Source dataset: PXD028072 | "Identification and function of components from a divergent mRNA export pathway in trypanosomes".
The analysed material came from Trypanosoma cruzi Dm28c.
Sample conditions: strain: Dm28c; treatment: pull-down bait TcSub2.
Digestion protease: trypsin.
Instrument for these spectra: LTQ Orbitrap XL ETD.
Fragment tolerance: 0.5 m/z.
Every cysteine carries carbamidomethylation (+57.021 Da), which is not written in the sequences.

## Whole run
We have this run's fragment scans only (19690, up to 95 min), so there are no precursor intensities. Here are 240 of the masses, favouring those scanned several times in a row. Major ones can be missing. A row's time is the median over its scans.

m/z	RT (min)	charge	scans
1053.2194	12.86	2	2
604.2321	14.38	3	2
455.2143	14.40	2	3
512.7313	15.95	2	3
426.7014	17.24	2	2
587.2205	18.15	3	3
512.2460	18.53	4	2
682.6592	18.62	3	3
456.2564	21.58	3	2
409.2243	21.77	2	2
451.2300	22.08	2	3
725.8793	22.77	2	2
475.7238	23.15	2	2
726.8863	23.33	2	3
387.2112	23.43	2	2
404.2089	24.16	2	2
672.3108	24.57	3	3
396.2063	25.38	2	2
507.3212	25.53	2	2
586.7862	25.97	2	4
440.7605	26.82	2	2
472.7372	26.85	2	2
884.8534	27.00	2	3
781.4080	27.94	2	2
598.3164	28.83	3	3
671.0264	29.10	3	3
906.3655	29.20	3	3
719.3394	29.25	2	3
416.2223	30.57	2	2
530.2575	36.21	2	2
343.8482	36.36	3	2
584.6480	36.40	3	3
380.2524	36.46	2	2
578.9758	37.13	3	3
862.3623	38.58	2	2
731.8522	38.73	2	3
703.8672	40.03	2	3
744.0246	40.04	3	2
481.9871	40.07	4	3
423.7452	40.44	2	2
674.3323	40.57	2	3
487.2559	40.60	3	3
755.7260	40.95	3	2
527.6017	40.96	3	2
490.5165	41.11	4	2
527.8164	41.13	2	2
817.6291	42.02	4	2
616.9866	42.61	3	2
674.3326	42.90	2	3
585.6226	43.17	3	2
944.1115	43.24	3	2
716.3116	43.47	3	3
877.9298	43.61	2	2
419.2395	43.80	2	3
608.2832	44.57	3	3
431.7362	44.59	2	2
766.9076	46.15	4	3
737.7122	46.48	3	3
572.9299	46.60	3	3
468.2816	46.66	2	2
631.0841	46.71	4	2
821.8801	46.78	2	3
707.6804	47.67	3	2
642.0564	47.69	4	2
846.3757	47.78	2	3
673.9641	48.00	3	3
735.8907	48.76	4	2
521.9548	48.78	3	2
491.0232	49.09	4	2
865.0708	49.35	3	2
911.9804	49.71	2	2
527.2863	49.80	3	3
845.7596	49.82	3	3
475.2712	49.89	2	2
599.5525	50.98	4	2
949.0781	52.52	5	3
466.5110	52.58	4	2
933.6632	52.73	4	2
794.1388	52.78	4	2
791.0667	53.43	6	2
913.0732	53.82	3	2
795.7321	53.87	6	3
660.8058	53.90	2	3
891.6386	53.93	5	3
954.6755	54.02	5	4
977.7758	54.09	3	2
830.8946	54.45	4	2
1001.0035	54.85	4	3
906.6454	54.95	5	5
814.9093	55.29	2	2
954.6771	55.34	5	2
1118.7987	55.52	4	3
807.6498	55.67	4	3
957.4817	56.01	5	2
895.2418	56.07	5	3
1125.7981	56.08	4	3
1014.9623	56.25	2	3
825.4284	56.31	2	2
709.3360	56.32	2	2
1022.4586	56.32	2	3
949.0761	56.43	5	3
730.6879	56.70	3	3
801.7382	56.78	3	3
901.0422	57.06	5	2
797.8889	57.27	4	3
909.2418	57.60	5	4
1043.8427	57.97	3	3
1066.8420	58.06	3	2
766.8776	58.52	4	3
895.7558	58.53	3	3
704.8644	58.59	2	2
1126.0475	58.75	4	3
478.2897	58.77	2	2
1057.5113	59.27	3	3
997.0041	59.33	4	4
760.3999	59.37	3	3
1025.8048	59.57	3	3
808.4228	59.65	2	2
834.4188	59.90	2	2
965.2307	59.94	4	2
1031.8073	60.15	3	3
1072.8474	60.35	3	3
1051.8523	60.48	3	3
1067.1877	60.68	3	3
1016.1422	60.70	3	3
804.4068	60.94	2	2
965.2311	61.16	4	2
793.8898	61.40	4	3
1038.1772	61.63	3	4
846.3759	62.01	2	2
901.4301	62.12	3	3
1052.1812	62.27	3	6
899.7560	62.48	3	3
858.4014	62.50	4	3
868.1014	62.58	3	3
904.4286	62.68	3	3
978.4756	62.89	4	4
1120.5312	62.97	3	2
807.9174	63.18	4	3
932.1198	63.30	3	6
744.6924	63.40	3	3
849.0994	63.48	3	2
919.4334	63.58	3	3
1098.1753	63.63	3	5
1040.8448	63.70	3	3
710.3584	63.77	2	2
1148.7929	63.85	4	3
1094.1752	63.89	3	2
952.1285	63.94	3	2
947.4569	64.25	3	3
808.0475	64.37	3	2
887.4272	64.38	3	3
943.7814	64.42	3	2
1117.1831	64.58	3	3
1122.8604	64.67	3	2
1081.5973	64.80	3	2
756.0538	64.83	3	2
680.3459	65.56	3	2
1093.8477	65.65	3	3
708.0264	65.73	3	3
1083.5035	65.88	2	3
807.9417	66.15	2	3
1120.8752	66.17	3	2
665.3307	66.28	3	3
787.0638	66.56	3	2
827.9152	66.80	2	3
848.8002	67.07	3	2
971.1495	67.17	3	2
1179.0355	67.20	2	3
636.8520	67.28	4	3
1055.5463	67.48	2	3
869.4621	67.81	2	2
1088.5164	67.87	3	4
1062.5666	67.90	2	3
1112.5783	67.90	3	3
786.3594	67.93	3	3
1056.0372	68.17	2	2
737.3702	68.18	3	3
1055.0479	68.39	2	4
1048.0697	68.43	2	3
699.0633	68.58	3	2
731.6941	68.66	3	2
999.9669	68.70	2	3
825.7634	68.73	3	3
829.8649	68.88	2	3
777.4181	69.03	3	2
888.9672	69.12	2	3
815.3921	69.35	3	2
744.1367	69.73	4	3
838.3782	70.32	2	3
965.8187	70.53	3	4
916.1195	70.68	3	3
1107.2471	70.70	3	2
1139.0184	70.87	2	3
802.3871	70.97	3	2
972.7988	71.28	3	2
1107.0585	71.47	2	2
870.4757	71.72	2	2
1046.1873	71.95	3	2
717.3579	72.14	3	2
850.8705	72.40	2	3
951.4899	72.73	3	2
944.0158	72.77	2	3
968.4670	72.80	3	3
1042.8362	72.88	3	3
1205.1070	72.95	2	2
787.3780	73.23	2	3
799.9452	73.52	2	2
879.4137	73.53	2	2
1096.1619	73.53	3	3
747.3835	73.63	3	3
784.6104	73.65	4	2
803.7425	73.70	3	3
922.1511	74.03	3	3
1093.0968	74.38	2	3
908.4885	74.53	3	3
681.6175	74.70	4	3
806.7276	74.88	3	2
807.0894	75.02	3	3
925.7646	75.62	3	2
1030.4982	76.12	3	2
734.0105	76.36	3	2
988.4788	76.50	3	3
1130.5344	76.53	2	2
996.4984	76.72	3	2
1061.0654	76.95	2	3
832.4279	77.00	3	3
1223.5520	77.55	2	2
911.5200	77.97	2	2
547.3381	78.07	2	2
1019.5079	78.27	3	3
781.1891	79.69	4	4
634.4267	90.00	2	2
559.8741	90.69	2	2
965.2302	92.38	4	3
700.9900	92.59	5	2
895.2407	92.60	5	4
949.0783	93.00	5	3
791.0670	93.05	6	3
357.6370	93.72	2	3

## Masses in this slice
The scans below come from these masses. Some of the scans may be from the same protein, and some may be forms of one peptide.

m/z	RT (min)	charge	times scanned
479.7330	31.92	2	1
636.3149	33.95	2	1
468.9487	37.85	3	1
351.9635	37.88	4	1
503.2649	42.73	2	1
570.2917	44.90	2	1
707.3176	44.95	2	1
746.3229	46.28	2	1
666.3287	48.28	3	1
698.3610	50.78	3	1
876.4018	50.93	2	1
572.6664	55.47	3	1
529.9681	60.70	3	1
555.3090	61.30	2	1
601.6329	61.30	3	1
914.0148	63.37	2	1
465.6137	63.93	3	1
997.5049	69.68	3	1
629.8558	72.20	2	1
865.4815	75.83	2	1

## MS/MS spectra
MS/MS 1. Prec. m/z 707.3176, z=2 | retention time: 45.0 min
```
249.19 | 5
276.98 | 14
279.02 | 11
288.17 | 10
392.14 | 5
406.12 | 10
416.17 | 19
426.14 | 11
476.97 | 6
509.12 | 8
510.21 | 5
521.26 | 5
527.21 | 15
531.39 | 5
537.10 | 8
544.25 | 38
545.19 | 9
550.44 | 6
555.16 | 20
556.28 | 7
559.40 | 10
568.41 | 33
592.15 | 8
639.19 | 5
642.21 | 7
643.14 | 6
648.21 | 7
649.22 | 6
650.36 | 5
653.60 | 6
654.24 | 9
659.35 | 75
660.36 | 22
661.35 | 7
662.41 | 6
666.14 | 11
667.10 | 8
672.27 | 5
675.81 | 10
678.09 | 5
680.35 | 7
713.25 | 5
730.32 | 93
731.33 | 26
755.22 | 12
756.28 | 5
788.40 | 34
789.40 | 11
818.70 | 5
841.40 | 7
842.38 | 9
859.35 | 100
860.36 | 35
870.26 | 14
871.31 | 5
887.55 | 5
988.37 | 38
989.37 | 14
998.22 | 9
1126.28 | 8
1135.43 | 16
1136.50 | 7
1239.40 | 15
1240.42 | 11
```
Annotated peaks: y2 (288.17) | y3 (416.17) | y4 (544.25) | y5 (659.35) | y6 (730.32) | y7 (859.35) | y8 (988.37) | y9 (1135.43) | y9^2 (568.41) | b2 (279.02) | b3 (426.14) | b4 (555.16) | b6 (755.22) | b7 (870.26) | b8 (998.22) | b9 (1126.28) | b10 (1239.40) | y5-NH3 (642.21) | y6-NH3 (713.25) | y7-H2O (841.40) | y7-NH3 (842.38) | y9-H2O^2 (559.40) | b4-H2O (537.10) | b5-H2O (666.14) | y4-NH3 or a4 (527.21) | y4 isotope (545.19) | b4 isotope (556.28) | y5 isotope (660.36) | y6 isotope (731.33) | b6 isotope (756.28) | y7 isotope (860.36) | b7 isotope (871.31) | y8 isotope (989.37) | y9 isotope (1136.50) | b10 isotope (1240.42)
Candidate peptides:
1) YDFEEADQQIR - 99%

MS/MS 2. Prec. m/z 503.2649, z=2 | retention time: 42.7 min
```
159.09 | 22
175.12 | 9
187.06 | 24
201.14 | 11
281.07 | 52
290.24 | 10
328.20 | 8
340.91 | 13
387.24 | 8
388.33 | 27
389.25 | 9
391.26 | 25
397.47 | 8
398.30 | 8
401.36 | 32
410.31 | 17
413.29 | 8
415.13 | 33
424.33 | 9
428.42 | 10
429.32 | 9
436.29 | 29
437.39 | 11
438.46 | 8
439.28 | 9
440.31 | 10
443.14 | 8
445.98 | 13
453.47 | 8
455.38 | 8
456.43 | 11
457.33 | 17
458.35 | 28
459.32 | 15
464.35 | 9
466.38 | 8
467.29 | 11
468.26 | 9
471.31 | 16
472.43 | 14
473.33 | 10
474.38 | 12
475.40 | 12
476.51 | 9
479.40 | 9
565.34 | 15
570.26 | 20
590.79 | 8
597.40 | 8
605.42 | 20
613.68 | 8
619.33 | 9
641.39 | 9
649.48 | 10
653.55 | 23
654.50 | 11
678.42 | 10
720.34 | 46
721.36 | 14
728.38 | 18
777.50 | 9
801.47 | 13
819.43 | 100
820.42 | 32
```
Annotated peaks: y1 (175.12) | y2 (290.24) | y3 (391.26) | y5 (605.42) | y6 (720.34) | y7 (819.43) | y7^2 (410.31) | b2 (187.06) | b4 (401.36) | b6-H2O (597.40) | a2 (159.09) | y6 isotope (721.36) | y7 isotope (820.42)
Candidate peptides:
1) SVVDTLTDR - 95%

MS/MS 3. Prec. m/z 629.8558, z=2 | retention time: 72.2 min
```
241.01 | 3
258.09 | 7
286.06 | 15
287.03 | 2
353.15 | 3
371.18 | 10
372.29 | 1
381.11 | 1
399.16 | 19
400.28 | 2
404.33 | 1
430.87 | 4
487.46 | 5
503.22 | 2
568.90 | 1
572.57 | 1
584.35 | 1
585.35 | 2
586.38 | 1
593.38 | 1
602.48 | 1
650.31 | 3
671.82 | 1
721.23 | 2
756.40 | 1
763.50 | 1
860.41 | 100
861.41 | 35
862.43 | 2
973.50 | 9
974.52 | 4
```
Annotated peaks: y5 (503.22) | y6 (650.31) | y8 (860.41) | y8^2 (430.87) | y9 (973.50) | y9^2 (487.46) | b3 (286.06) | b4 (399.16) | b7 (756.40) | a4 (371.18) | b4 isotope (400.28) | y8 isotope (861.41) | y9 isotope (974.52)
Candidate peptides:
1) DGIIPLFVEGAK - 99%

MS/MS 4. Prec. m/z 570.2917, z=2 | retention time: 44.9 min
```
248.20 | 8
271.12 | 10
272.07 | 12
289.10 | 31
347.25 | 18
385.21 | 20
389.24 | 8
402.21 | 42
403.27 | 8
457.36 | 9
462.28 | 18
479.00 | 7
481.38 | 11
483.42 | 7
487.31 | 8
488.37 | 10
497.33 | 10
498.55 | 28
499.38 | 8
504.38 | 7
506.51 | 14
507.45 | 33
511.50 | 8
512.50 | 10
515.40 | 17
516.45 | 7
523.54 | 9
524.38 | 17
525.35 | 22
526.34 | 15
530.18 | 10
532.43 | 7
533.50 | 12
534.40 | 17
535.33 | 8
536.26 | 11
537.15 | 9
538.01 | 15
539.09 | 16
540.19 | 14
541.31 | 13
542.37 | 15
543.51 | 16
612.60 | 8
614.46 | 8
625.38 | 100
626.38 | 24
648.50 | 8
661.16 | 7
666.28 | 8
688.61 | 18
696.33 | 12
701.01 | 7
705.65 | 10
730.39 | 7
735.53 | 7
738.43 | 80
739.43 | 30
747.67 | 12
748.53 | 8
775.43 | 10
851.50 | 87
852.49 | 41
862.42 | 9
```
Annotated peaks: y2 (248.20) | y3 (347.25) | y4 (462.28) | y5 (625.38) | y6 (738.43) | y7 (851.50) | b2 (289.10) | b3 (402.21) | b4 (515.40) | b2-H2O (271.12) | b2-NH3 (272.07) | b3-NH3 (385.21) | b6-H2O (775.43) | a4 (487.31) | b3 isotope (403.27) | b4 isotope (516.45) | y5 isotope (626.38) | y6 isotope (739.43) | y7 isotope (852.49)
Candidate peptides:
1) CQLIYDVTK - 99%

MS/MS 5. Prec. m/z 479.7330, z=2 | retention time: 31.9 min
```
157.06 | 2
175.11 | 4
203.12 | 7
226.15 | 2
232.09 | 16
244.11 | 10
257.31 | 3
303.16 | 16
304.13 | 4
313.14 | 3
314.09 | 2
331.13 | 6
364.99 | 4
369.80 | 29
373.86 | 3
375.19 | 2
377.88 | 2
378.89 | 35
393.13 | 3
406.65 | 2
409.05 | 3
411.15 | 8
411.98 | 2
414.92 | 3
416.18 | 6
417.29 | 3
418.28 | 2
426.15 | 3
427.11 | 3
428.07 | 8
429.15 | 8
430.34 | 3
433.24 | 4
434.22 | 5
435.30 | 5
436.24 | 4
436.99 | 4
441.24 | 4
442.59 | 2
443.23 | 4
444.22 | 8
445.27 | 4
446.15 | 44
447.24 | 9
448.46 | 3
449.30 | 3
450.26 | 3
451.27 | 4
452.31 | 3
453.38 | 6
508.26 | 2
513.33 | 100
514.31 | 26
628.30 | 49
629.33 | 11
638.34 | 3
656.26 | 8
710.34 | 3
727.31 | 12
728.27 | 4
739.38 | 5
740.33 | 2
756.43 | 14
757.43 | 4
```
Annotated peaks: y2 (232.09) | y4 (416.18) | y5 (513.33) | y6 (628.30) | y7 (756.43) | y7^2 (378.89) | b2 (203.12) | b3 (331.13) | b4 (446.15) | b6 (656.26) | b7 (727.31) | y1-H2O (157.06) | y7-NH3 (739.38) | y7-H2O^2 (369.80) | b3-H2O (313.14) | b4-NH3 (429.15) | b6-H2O (638.34) | b7-NH3 (710.34) | y3 or a3 (303.16) | b4-NH3 isotope (430.34) | b4 isotope (447.24) | y5 isotope (514.31) | y6 isotope (629.33) | b7 isotope (728.27) | y7-NH3 isotope (740.33) | y7 isotope (757.43)
Candidate peptides:
1) SDQDPLAGR - 99%

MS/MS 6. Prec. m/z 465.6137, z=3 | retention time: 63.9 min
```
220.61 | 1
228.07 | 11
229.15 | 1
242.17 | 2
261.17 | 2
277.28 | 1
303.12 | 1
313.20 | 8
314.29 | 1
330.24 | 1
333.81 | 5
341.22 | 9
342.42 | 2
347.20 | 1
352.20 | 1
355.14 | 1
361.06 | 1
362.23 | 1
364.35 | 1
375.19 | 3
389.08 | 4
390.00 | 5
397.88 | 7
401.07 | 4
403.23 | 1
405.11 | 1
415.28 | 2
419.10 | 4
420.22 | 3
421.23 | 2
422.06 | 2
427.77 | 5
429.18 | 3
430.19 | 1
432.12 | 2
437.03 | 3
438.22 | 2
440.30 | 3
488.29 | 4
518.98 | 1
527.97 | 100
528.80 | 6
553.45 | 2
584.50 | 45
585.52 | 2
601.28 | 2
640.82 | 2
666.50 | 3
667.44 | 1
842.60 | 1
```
Annotated peaks: y4 (440.30) | y6 (666.50) | y6^2 (333.81) | y7^2 (397.88) | y9^2 (527.97) | y10^2 (584.50) | y11^3 (427.77) | b3 (228.07) | b4 (341.22) | b5 (488.29) | b6 (601.28) | a4 (313.20) | y6 isotope (667.44)
Candidate peptides:
1) GGLIFLQLIHAGR - 99%

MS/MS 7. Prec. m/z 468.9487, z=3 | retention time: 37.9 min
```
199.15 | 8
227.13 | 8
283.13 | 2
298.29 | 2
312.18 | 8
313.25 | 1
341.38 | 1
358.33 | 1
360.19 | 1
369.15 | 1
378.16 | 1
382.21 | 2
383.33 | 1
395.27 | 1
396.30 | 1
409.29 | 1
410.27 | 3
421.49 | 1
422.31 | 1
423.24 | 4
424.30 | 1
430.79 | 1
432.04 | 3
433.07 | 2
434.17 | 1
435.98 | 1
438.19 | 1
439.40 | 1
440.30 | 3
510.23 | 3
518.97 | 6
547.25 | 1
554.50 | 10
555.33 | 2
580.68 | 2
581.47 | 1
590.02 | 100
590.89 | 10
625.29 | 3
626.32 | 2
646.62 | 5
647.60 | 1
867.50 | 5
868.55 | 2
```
Annotated peaks: y2 (312.18) | y9^2 (518.97) | y10^2 (554.50) | y11^2 (590.02) | y12^2 (646.62) | b2 (227.13) | y3-NH3 (410.27) | a2 (199.15)
Candidate peptides:
1) LLAASAIPIKDHR - 99%

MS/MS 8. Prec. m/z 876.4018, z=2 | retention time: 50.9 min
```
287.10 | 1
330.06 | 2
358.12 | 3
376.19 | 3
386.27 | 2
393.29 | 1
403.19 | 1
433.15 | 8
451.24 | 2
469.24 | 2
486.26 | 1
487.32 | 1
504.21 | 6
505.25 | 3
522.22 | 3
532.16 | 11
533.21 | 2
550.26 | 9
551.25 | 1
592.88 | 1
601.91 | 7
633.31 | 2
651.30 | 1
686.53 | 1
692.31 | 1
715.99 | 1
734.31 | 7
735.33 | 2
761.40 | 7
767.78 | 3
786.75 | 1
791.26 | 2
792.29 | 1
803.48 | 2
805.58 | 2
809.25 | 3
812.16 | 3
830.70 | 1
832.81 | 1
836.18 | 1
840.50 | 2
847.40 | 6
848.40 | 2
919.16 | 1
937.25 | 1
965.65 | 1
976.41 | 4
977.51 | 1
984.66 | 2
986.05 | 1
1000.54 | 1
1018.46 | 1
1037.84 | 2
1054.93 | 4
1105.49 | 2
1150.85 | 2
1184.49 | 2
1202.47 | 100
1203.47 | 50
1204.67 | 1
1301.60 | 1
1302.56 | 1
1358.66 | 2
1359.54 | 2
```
Annotated peaks: y6 (734.31) | y7 (847.40) | y8 (976.41) | y10 (1202.47) | y10^2 (601.91) | y13^2 (761.40) | y14^2 (812.16) | b4 (451.24) | b5 (550.26) | b3-H2O (376.19) | b4-H2O (433.15) | b5-H2O (532.16) | a5 (522.22) | b5 isotope (551.25) | y6 isotope (735.33) | y7 isotope (848.40) | y8 isotope (977.51) | y10 isotope (1203.47)
Candidate peptides:
1) ETYGVPEELTDDEVR - 99%

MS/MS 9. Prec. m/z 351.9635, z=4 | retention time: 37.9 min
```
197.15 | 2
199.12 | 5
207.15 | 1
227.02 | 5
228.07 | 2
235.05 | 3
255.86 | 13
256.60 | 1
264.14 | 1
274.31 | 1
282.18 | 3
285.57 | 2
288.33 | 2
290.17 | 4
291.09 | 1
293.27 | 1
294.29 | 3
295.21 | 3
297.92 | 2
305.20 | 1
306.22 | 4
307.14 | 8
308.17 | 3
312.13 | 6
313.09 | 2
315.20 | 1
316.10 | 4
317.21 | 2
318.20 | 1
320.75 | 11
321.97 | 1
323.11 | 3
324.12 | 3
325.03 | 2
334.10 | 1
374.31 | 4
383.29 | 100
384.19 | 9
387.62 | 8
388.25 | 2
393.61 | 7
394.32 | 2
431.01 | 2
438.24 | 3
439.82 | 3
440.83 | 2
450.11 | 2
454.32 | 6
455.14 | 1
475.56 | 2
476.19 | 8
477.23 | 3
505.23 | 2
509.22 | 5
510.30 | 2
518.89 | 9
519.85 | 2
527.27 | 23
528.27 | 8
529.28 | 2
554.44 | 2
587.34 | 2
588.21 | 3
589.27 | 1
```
The same neutral mass as scan 7, in a different charge state and at about the same time. The peaks in common include that scan's b2, y2 and y9^2.
Annotated peaks: y2 (312.13) | y6^2 (383.29) | y9^2 (518.89) | b2 (227.02) | b6 (527.27) | b7^2 (320.75) | y11-H2O^3 (387.62) | a2 (199.12) | b6 isotope (528.27)
Candidate peptides:
1) LLAASAIPIKDHR - 99%

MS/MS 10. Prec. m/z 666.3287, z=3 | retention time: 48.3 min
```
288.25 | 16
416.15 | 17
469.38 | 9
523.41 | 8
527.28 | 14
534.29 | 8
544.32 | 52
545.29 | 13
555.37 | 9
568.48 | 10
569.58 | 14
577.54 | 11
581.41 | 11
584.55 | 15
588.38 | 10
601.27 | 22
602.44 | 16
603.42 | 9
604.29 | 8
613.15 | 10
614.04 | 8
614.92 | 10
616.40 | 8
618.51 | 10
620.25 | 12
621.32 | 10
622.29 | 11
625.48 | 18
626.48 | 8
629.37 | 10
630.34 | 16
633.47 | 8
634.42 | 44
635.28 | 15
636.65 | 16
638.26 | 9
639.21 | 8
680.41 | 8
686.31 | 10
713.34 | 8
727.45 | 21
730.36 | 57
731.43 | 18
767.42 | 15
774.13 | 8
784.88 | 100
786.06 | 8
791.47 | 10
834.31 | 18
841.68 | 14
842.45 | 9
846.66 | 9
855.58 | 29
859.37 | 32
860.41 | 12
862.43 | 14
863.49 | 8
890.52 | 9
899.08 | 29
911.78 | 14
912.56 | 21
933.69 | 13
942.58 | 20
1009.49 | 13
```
Against scan 1, this peptide measures about 583.34 Da heavier. Shared peaks include scan 1's y2, y3, y4, y6, y7 and y9^2. Moved by the same mass: scan 1's b2 to 862.43 (b7 here), b3 to 1009.49 (b8 here).
Annotated peaks: y2 (288.25) | y3 (416.15) | y4 (544.32) | y6 (730.36) | y7 (859.37) | y9^2 (568.48) | y12^2 (784.88) | y14^2 (899.08) | y15^2 (942.58) | b7 (862.43) | b8 (1009.49) | b10^2 (634.42) | b12^2 (727.45) | b13^2 (791.47) | b14^2 (855.58) | y4-NH3 (527.28) | y6-NH3 (713.34) | y4 isotope (545.29) | y6 isotope (731.43) | y7 isotope (860.41) | b7 isotope (863.49)
Candidate peptides:
1) ISNLRYDFEEADQQIR - 99%

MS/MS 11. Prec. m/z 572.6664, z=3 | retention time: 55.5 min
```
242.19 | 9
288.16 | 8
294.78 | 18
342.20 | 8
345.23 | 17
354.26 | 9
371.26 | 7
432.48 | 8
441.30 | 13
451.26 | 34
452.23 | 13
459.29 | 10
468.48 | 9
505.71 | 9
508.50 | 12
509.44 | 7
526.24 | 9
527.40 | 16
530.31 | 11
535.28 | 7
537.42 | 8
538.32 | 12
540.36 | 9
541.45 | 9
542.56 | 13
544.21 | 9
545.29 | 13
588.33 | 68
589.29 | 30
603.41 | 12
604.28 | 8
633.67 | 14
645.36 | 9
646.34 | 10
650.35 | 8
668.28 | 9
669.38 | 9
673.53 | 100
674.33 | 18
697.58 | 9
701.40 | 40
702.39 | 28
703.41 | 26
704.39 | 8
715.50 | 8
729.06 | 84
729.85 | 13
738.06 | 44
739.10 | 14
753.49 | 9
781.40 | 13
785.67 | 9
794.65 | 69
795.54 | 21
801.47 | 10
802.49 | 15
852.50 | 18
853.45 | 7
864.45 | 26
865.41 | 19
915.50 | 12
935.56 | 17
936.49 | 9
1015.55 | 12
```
Annotated peaks: y2 (288.16) | y3 (451.26) | y4 (588.33) | y4^2 (294.78) | y5 (701.40) | y6 (864.45) | y7 (935.56) | y7^2 (468.48) | y11^2 (673.53) | y12^2 (738.06) | y13^2 (794.65) | b2 (242.19) | b3 (371.26) | b7 (781.40) | b8 (852.50) | b9 (1015.55) | b9^2 (508.50) | b11^2 (633.67) | y12-H2O^2 (729.06) | b6-H2O (650.35) | y3 isotope (452.23) | y4 isotope (589.29) | b8 isotope (853.45) | y7 isotope (936.49)
Candidate peptides:
1) KIEPLSLAYLHYLR - 99%

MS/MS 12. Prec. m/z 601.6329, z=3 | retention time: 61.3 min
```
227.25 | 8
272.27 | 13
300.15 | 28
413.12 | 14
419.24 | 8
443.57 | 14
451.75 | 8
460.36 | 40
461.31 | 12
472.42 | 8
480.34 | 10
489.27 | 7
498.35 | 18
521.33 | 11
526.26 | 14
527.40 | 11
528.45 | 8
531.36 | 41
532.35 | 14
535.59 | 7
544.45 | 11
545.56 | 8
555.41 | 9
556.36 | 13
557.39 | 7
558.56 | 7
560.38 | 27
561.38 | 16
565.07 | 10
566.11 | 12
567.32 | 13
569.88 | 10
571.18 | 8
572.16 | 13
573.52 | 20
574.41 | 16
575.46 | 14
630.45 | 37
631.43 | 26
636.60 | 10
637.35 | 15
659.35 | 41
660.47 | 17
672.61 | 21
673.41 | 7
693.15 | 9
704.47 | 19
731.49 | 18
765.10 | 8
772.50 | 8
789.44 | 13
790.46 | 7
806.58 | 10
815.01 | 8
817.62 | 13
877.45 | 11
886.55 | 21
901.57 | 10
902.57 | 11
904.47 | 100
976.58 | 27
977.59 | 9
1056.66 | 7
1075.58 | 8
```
Annotated peaks: y3 (460.36) | y4 (531.36) | y5 (630.45) | y8 (901.57) | y10^2 (572.16) | y12^2 (693.15) | b4 (419.24) | b7 (789.44) | b8 (902.57) | b9^2 (480.34) | b13^2 (672.61) | b15^2 (815.01) | y3 isotope (461.31) | y4 isotope (532.35) | b7 isotope (790.46)
Candidate peptides:
1) GDM[Oxidation]VNQQIGDVVAWVR - 90%

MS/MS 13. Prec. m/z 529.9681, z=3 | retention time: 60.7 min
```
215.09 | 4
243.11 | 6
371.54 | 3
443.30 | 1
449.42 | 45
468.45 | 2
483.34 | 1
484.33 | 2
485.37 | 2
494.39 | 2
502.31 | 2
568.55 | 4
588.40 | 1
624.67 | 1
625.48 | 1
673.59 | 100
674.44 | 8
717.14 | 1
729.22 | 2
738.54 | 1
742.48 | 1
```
Relative to scan 11, this peptide measures about 128.09 Da lighter. Shared peaks include scan 11's y7^2 and y11^2. Shifted by that mass: that scan's b3 to 243.11 (b2 here).
Annotated peaks: y7^2 (468.45) | y9^2 (568.55) | y11^2 (673.59) | y11^3 (449.42) | b2 (243.11) | a2 (215.09)
Candidate peptides:
1) IEPLSLAYLHYLR - 90%

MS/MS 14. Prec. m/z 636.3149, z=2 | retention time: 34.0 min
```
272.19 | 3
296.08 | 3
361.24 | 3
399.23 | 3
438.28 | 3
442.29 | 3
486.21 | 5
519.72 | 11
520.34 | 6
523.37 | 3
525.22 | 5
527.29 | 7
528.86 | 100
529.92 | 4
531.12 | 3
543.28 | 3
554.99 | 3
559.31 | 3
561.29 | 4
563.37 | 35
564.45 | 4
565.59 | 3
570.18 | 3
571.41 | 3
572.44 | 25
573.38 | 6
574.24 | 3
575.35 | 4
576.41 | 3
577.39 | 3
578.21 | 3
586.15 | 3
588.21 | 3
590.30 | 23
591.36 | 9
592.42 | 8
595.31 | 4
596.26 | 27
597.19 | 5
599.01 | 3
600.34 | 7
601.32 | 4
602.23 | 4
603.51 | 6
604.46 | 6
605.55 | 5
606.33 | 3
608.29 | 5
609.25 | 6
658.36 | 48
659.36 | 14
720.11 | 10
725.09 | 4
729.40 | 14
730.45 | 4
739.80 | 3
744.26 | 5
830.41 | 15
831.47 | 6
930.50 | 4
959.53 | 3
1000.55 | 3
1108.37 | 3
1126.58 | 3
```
Annotated peaks: y3 (361.24) | y5 (561.29) | y6 (658.36) | y7 (729.40) | y8 (830.41) | y9 (959.53) | y10^2 (528.86) | y11^2 (572.44) | b5 (442.29) | y10-H2O^2 (519.72) | y11-NH3 (1126.58) | y11-H2O^2 (563.37) | b6-H2O (525.22) | b7-H2O (596.26) | b7-H2O isotope (597.19) | y6 isotope (659.36) | y7 isotope (730.45) | y8 isotope (831.47)
Candidate peptides:
1) GASPETAPSIADR - 99%

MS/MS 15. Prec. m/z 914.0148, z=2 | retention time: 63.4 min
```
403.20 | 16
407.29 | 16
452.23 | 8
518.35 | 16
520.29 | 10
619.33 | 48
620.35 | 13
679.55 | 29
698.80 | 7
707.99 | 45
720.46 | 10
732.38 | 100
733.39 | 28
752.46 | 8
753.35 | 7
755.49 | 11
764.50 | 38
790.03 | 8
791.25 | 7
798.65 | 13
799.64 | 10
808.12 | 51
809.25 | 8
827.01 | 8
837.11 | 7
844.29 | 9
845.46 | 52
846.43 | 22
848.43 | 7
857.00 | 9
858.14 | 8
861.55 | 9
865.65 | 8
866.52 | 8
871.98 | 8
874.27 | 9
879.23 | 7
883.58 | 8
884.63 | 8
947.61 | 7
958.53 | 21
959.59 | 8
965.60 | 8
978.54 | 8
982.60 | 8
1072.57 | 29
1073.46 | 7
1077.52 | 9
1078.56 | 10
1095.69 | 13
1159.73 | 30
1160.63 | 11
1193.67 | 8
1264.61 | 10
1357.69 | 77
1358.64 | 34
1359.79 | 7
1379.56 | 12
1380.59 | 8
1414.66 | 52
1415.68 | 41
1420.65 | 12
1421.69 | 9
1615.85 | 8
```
Annotated peaks: y3 (403.20) | y4 (518.35) | y5 (619.33) | y6 (732.38) | y7 (845.46) | y8 (958.53) | y9 (1072.57) | y10 (1159.73) | y12 (1357.69) | y12^2 (679.55) | y13 (1414.66) | y13^2 (707.99) | y14^2 (764.50) | y15^2 (808.12) | b8 (755.49) | b10 (982.60) | b11 (1095.69) | y13-H2O^2 (698.80) | y16-H2O^2 (848.43) | b5-H2O (452.23) | b10-NH3 (965.60) | b11-H2O (1077.52) | b11-NH3 (1078.56) | y5 isotope (620.35) | y6 isotope (733.39) | y7 isotope (846.43) | y8 isotope (959.59) | y9 isotope (1073.46) | y10 isotope (1160.63) | y12 isotope (1358.64) | y13 isotope (1415.68)
Candidate peptides:
1) LVSLGPTSNLILTDVER - 99%

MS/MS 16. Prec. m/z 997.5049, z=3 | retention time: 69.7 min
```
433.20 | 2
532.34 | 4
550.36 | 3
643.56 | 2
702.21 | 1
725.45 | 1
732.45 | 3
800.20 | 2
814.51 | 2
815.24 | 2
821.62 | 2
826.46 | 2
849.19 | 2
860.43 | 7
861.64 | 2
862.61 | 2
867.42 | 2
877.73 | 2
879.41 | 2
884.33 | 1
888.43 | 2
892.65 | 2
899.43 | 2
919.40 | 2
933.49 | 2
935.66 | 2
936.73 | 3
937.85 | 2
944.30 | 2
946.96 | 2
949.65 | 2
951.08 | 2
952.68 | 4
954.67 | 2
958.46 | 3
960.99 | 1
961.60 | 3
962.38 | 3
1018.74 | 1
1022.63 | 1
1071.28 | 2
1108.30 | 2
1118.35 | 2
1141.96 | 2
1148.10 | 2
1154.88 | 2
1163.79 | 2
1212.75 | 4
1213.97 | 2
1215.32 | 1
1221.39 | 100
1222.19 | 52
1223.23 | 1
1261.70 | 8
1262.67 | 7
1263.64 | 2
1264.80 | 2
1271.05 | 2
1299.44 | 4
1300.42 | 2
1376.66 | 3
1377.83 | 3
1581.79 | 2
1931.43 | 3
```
Annotated peaks: y8 (860.43) | y17^2 (936.73) | y22^2 (1221.39) | y22^3 (814.51) | y24^2 (1299.44) | b5 (550.36) | b15^2 (867.42) | y23-H2O^2 (1261.70) | b4-H2O (433.20) | b5-H2O (532.34)
Candidate peptides:
1) ETYGVPEELTDDEVRNGIIPLFVEGAK - 90%

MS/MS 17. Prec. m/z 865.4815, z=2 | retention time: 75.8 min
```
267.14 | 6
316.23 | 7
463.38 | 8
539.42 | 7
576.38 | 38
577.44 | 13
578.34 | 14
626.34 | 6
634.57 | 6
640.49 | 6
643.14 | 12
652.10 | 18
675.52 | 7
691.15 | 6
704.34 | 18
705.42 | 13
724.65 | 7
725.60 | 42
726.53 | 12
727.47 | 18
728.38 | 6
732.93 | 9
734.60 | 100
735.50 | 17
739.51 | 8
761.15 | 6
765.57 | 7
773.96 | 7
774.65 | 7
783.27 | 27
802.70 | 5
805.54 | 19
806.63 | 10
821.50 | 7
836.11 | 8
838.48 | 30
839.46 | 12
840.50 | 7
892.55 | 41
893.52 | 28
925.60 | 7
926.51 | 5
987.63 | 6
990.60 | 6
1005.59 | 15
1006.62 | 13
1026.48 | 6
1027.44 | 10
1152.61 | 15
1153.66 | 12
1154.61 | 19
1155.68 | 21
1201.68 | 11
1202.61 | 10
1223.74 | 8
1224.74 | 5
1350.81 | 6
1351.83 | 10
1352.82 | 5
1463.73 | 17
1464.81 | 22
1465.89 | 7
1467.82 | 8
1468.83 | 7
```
Annotated peaks: y2 (267.14) | y5 (576.38) | y6 (704.34) | y7 (805.54) | y8 (892.55) | y9 (1005.59) | y10 (1152.61) | y11 (1223.74) | y13 (1467.82) | y13^2 (734.60) | b5 (578.34) | b7 (838.48) | b8 (925.60) | b9 (1026.48) | b10 (1154.61) | b11^2 (626.34) | b12 (1350.81) | b13 (1463.73) | y9-H2O (987.63) | y13-H2O^2 or b6 (725.60) | y5 isotope (577.44) | y7 isotope (806.63) | b7 isotope (839.46) | y8 isotope (893.52) | b8 isotope (926.51) | y10 isotope (1153.66) | y11 isotope (1224.74) | y13 isotope (1468.83)
Candidate peptides:
1) YVPFAFLSTKPVLTF - 99%

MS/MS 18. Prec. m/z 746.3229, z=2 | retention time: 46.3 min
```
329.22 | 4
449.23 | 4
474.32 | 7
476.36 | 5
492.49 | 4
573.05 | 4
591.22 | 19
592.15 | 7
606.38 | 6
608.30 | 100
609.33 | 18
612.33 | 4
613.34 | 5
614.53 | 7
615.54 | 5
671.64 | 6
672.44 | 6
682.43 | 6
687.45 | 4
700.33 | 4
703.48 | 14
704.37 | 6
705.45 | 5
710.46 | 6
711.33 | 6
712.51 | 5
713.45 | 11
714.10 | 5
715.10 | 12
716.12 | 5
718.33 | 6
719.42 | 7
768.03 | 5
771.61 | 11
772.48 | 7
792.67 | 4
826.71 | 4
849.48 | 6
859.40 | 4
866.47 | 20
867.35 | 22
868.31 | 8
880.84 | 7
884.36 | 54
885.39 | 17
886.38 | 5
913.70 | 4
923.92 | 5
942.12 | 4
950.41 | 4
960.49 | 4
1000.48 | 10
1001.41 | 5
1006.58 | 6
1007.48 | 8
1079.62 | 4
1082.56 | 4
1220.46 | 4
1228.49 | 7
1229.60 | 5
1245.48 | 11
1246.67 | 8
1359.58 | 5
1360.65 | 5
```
Annotated peaks: y5 (608.30) | y6 (771.61) | y8 (1000.48) | y10 (1220.46) | b4 (329.22) | b6 (606.38) | b8 (884.36) | b10 (1082.56) | b11 (1245.48) | b12 (1359.58) | y5-NH3 (591.22) | b5-H2O (474.32) | b7-H2O (703.48) | b8-H2O (866.47) | b8-NH3 (867.35) | b11-NH3 (1228.49) | y5-NH3 isotope (592.15) | y5 isotope (609.33) | y6 isotope (772.48) | b8 isotope (885.39) | y8 isotope (1001.41) | b11-NH3 isotope (1229.60) | b11 isotope (1246.67) | b12 isotope (1360.65)
Candidate peptides:
1) TAVGYNDYPTYNN - 99%

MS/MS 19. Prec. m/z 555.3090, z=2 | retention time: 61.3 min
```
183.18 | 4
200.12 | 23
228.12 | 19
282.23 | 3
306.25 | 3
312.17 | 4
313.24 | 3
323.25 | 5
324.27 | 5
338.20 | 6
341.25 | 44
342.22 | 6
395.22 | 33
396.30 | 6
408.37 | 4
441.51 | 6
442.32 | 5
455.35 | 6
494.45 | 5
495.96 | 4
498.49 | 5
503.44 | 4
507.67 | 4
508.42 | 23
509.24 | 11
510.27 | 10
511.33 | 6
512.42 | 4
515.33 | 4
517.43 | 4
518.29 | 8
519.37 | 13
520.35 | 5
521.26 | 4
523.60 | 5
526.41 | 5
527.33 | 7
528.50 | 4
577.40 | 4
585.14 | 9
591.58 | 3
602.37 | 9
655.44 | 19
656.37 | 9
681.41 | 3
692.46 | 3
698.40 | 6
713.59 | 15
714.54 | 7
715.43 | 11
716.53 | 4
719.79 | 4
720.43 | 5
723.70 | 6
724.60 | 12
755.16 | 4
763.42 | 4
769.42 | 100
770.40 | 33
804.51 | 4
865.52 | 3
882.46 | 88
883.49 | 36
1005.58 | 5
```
Annotated peaks: y2 (338.20) | y3 (395.22) | y4 (508.42) | y5 (655.44) | y6 (769.42) | y7 (882.46) | b2 (228.12) | b3 (341.25) | b4 (455.35) | b5 (602.37) | b6 (715.43) | y7-NH3 (865.52) | b3-H2O (323.25) | b6-NH3 (698.40) | a2 (200.12) | y3 isotope (396.30) | y5 isotope (656.37) | b6 isotope (716.53) | y6 isotope (770.40) | y7 isotope (883.49)
Candidate peptides:
1) NLINFLGYR - 50%
2) NLLNFLGYR - 50%
Leucine and isoleucine cannot be told apart here.

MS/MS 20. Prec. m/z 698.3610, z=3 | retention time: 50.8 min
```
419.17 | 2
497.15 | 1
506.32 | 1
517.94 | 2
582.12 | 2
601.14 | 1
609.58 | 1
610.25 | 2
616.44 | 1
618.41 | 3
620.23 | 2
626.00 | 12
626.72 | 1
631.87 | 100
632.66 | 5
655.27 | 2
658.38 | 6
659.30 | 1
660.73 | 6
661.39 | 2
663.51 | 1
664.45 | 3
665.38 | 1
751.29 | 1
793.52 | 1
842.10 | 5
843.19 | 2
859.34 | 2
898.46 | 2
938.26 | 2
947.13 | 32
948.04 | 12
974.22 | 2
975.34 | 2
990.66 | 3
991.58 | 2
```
Annotated peaks: y6 (658.38) | y18^2 (947.13) | y18^3 (631.87) | y19^2 (990.66) | y19^3 (660.73) | b13^2 (661.39) | y18-NH3^3 or y18-H2O^3 (626.00) | y6 isotope (659.30)
Candidate peptides:
1) ISPLNGVHGMIDSNPEALTK - 99%

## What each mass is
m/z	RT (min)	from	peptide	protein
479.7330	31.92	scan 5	SDQDPLAGR	Prostaglandin F2alpha synthase (V5BT91)
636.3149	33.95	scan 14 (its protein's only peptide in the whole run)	GASPETAPSIADR	Mitochondrial carrier protein (V5BNM4) (rests on one peptide)
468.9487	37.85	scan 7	LLAASAIPIKDHR	Prostaglandin F2alpha synthase (V5BT91)
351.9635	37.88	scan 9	LLAASAIPIKDHR	Prostaglandin F2alpha synthase (V5BT91)
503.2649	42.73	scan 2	SVVDTLTDR	U6 snRNA-associated Sm-like protein LSm5p (V5BX96)
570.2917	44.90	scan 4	CQLIYDVTK	Prostaglandin F2alpha synthase (V5BT91)
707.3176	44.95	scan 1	YDFEEADQQIR	Prostaglandin F2alpha synthase (V5BT91)
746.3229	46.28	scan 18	TAVGYNDYPTYNN	Prostaglandin F2alpha synthase (V5BT91)
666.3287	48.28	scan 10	ISNLRYDFEEADQQIR	Prostaglandin F2alpha synthase (V5BT91)
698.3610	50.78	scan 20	ISPLNGVHGMIDSNPEALTK	Prostaglandin F2alpha synthase (V5BT91)
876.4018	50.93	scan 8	ETYGVPEELTDDEVR	Prostaglandin F2alpha synthase (V5BT91)
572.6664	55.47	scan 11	KIEPLSLAYLHYLR	Prostaglandin F2alpha synthase (V5BT91)
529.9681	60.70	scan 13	IEPLSLAYLHYLR	Prostaglandin F2alpha synthase (V5BT91)
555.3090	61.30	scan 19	NLINFLGYR (I or L uncertain)	U6 snRNA-associated Sm-like protein LSm5p (V5BX96)
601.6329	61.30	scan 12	GDM[Oxidation]VNQQIGDVVAWVR	Prostaglandin F2alpha synthase (V5BT91)
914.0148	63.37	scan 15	LVSLGPTSNLILTDVER	U6 snRNA-associated Sm-like protein LSm5p (V5BX96)
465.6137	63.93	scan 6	GGLIFLQLIHAGR	Prostaglandin F2alpha synthase (V5BT91)
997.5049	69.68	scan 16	ETYGVPEELTDDEVRNGIIPLFVEGAK	Prostaglandin F2alpha synthase (V5BT91)
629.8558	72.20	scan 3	DGIIPLFVEGAK	Prostaglandin F2alpha synthase (V5BT91) (or a close relative)
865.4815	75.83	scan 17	YVPFAFLSTKPVLTF	Putative ribosomal protein L24 (A0A2V2XMT5)

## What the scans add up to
- Scans 1, 3, 4, 5, 6, 7, 8, 9, 10, 11, 12, 13, 16, 18 and 20: 14 peptides of Prostaglandin F2alpha synthase (TCDM_00059, V5BT91). These scans cover residues 97-109, 122-143, 155-181, 227-235, 250-269, 274-303, 311-326 and 367-379 of its 379 residues. 1 of the peptides could also come from a close relative.
- Scans 2, 15 and 19: 3 peptides of U6 snRNA-associated Sm-like protein LSm5p (TCDM_14199, V5BX96). These scans cover residues 9-17, 32-48 and 89-97 of its 117 residues.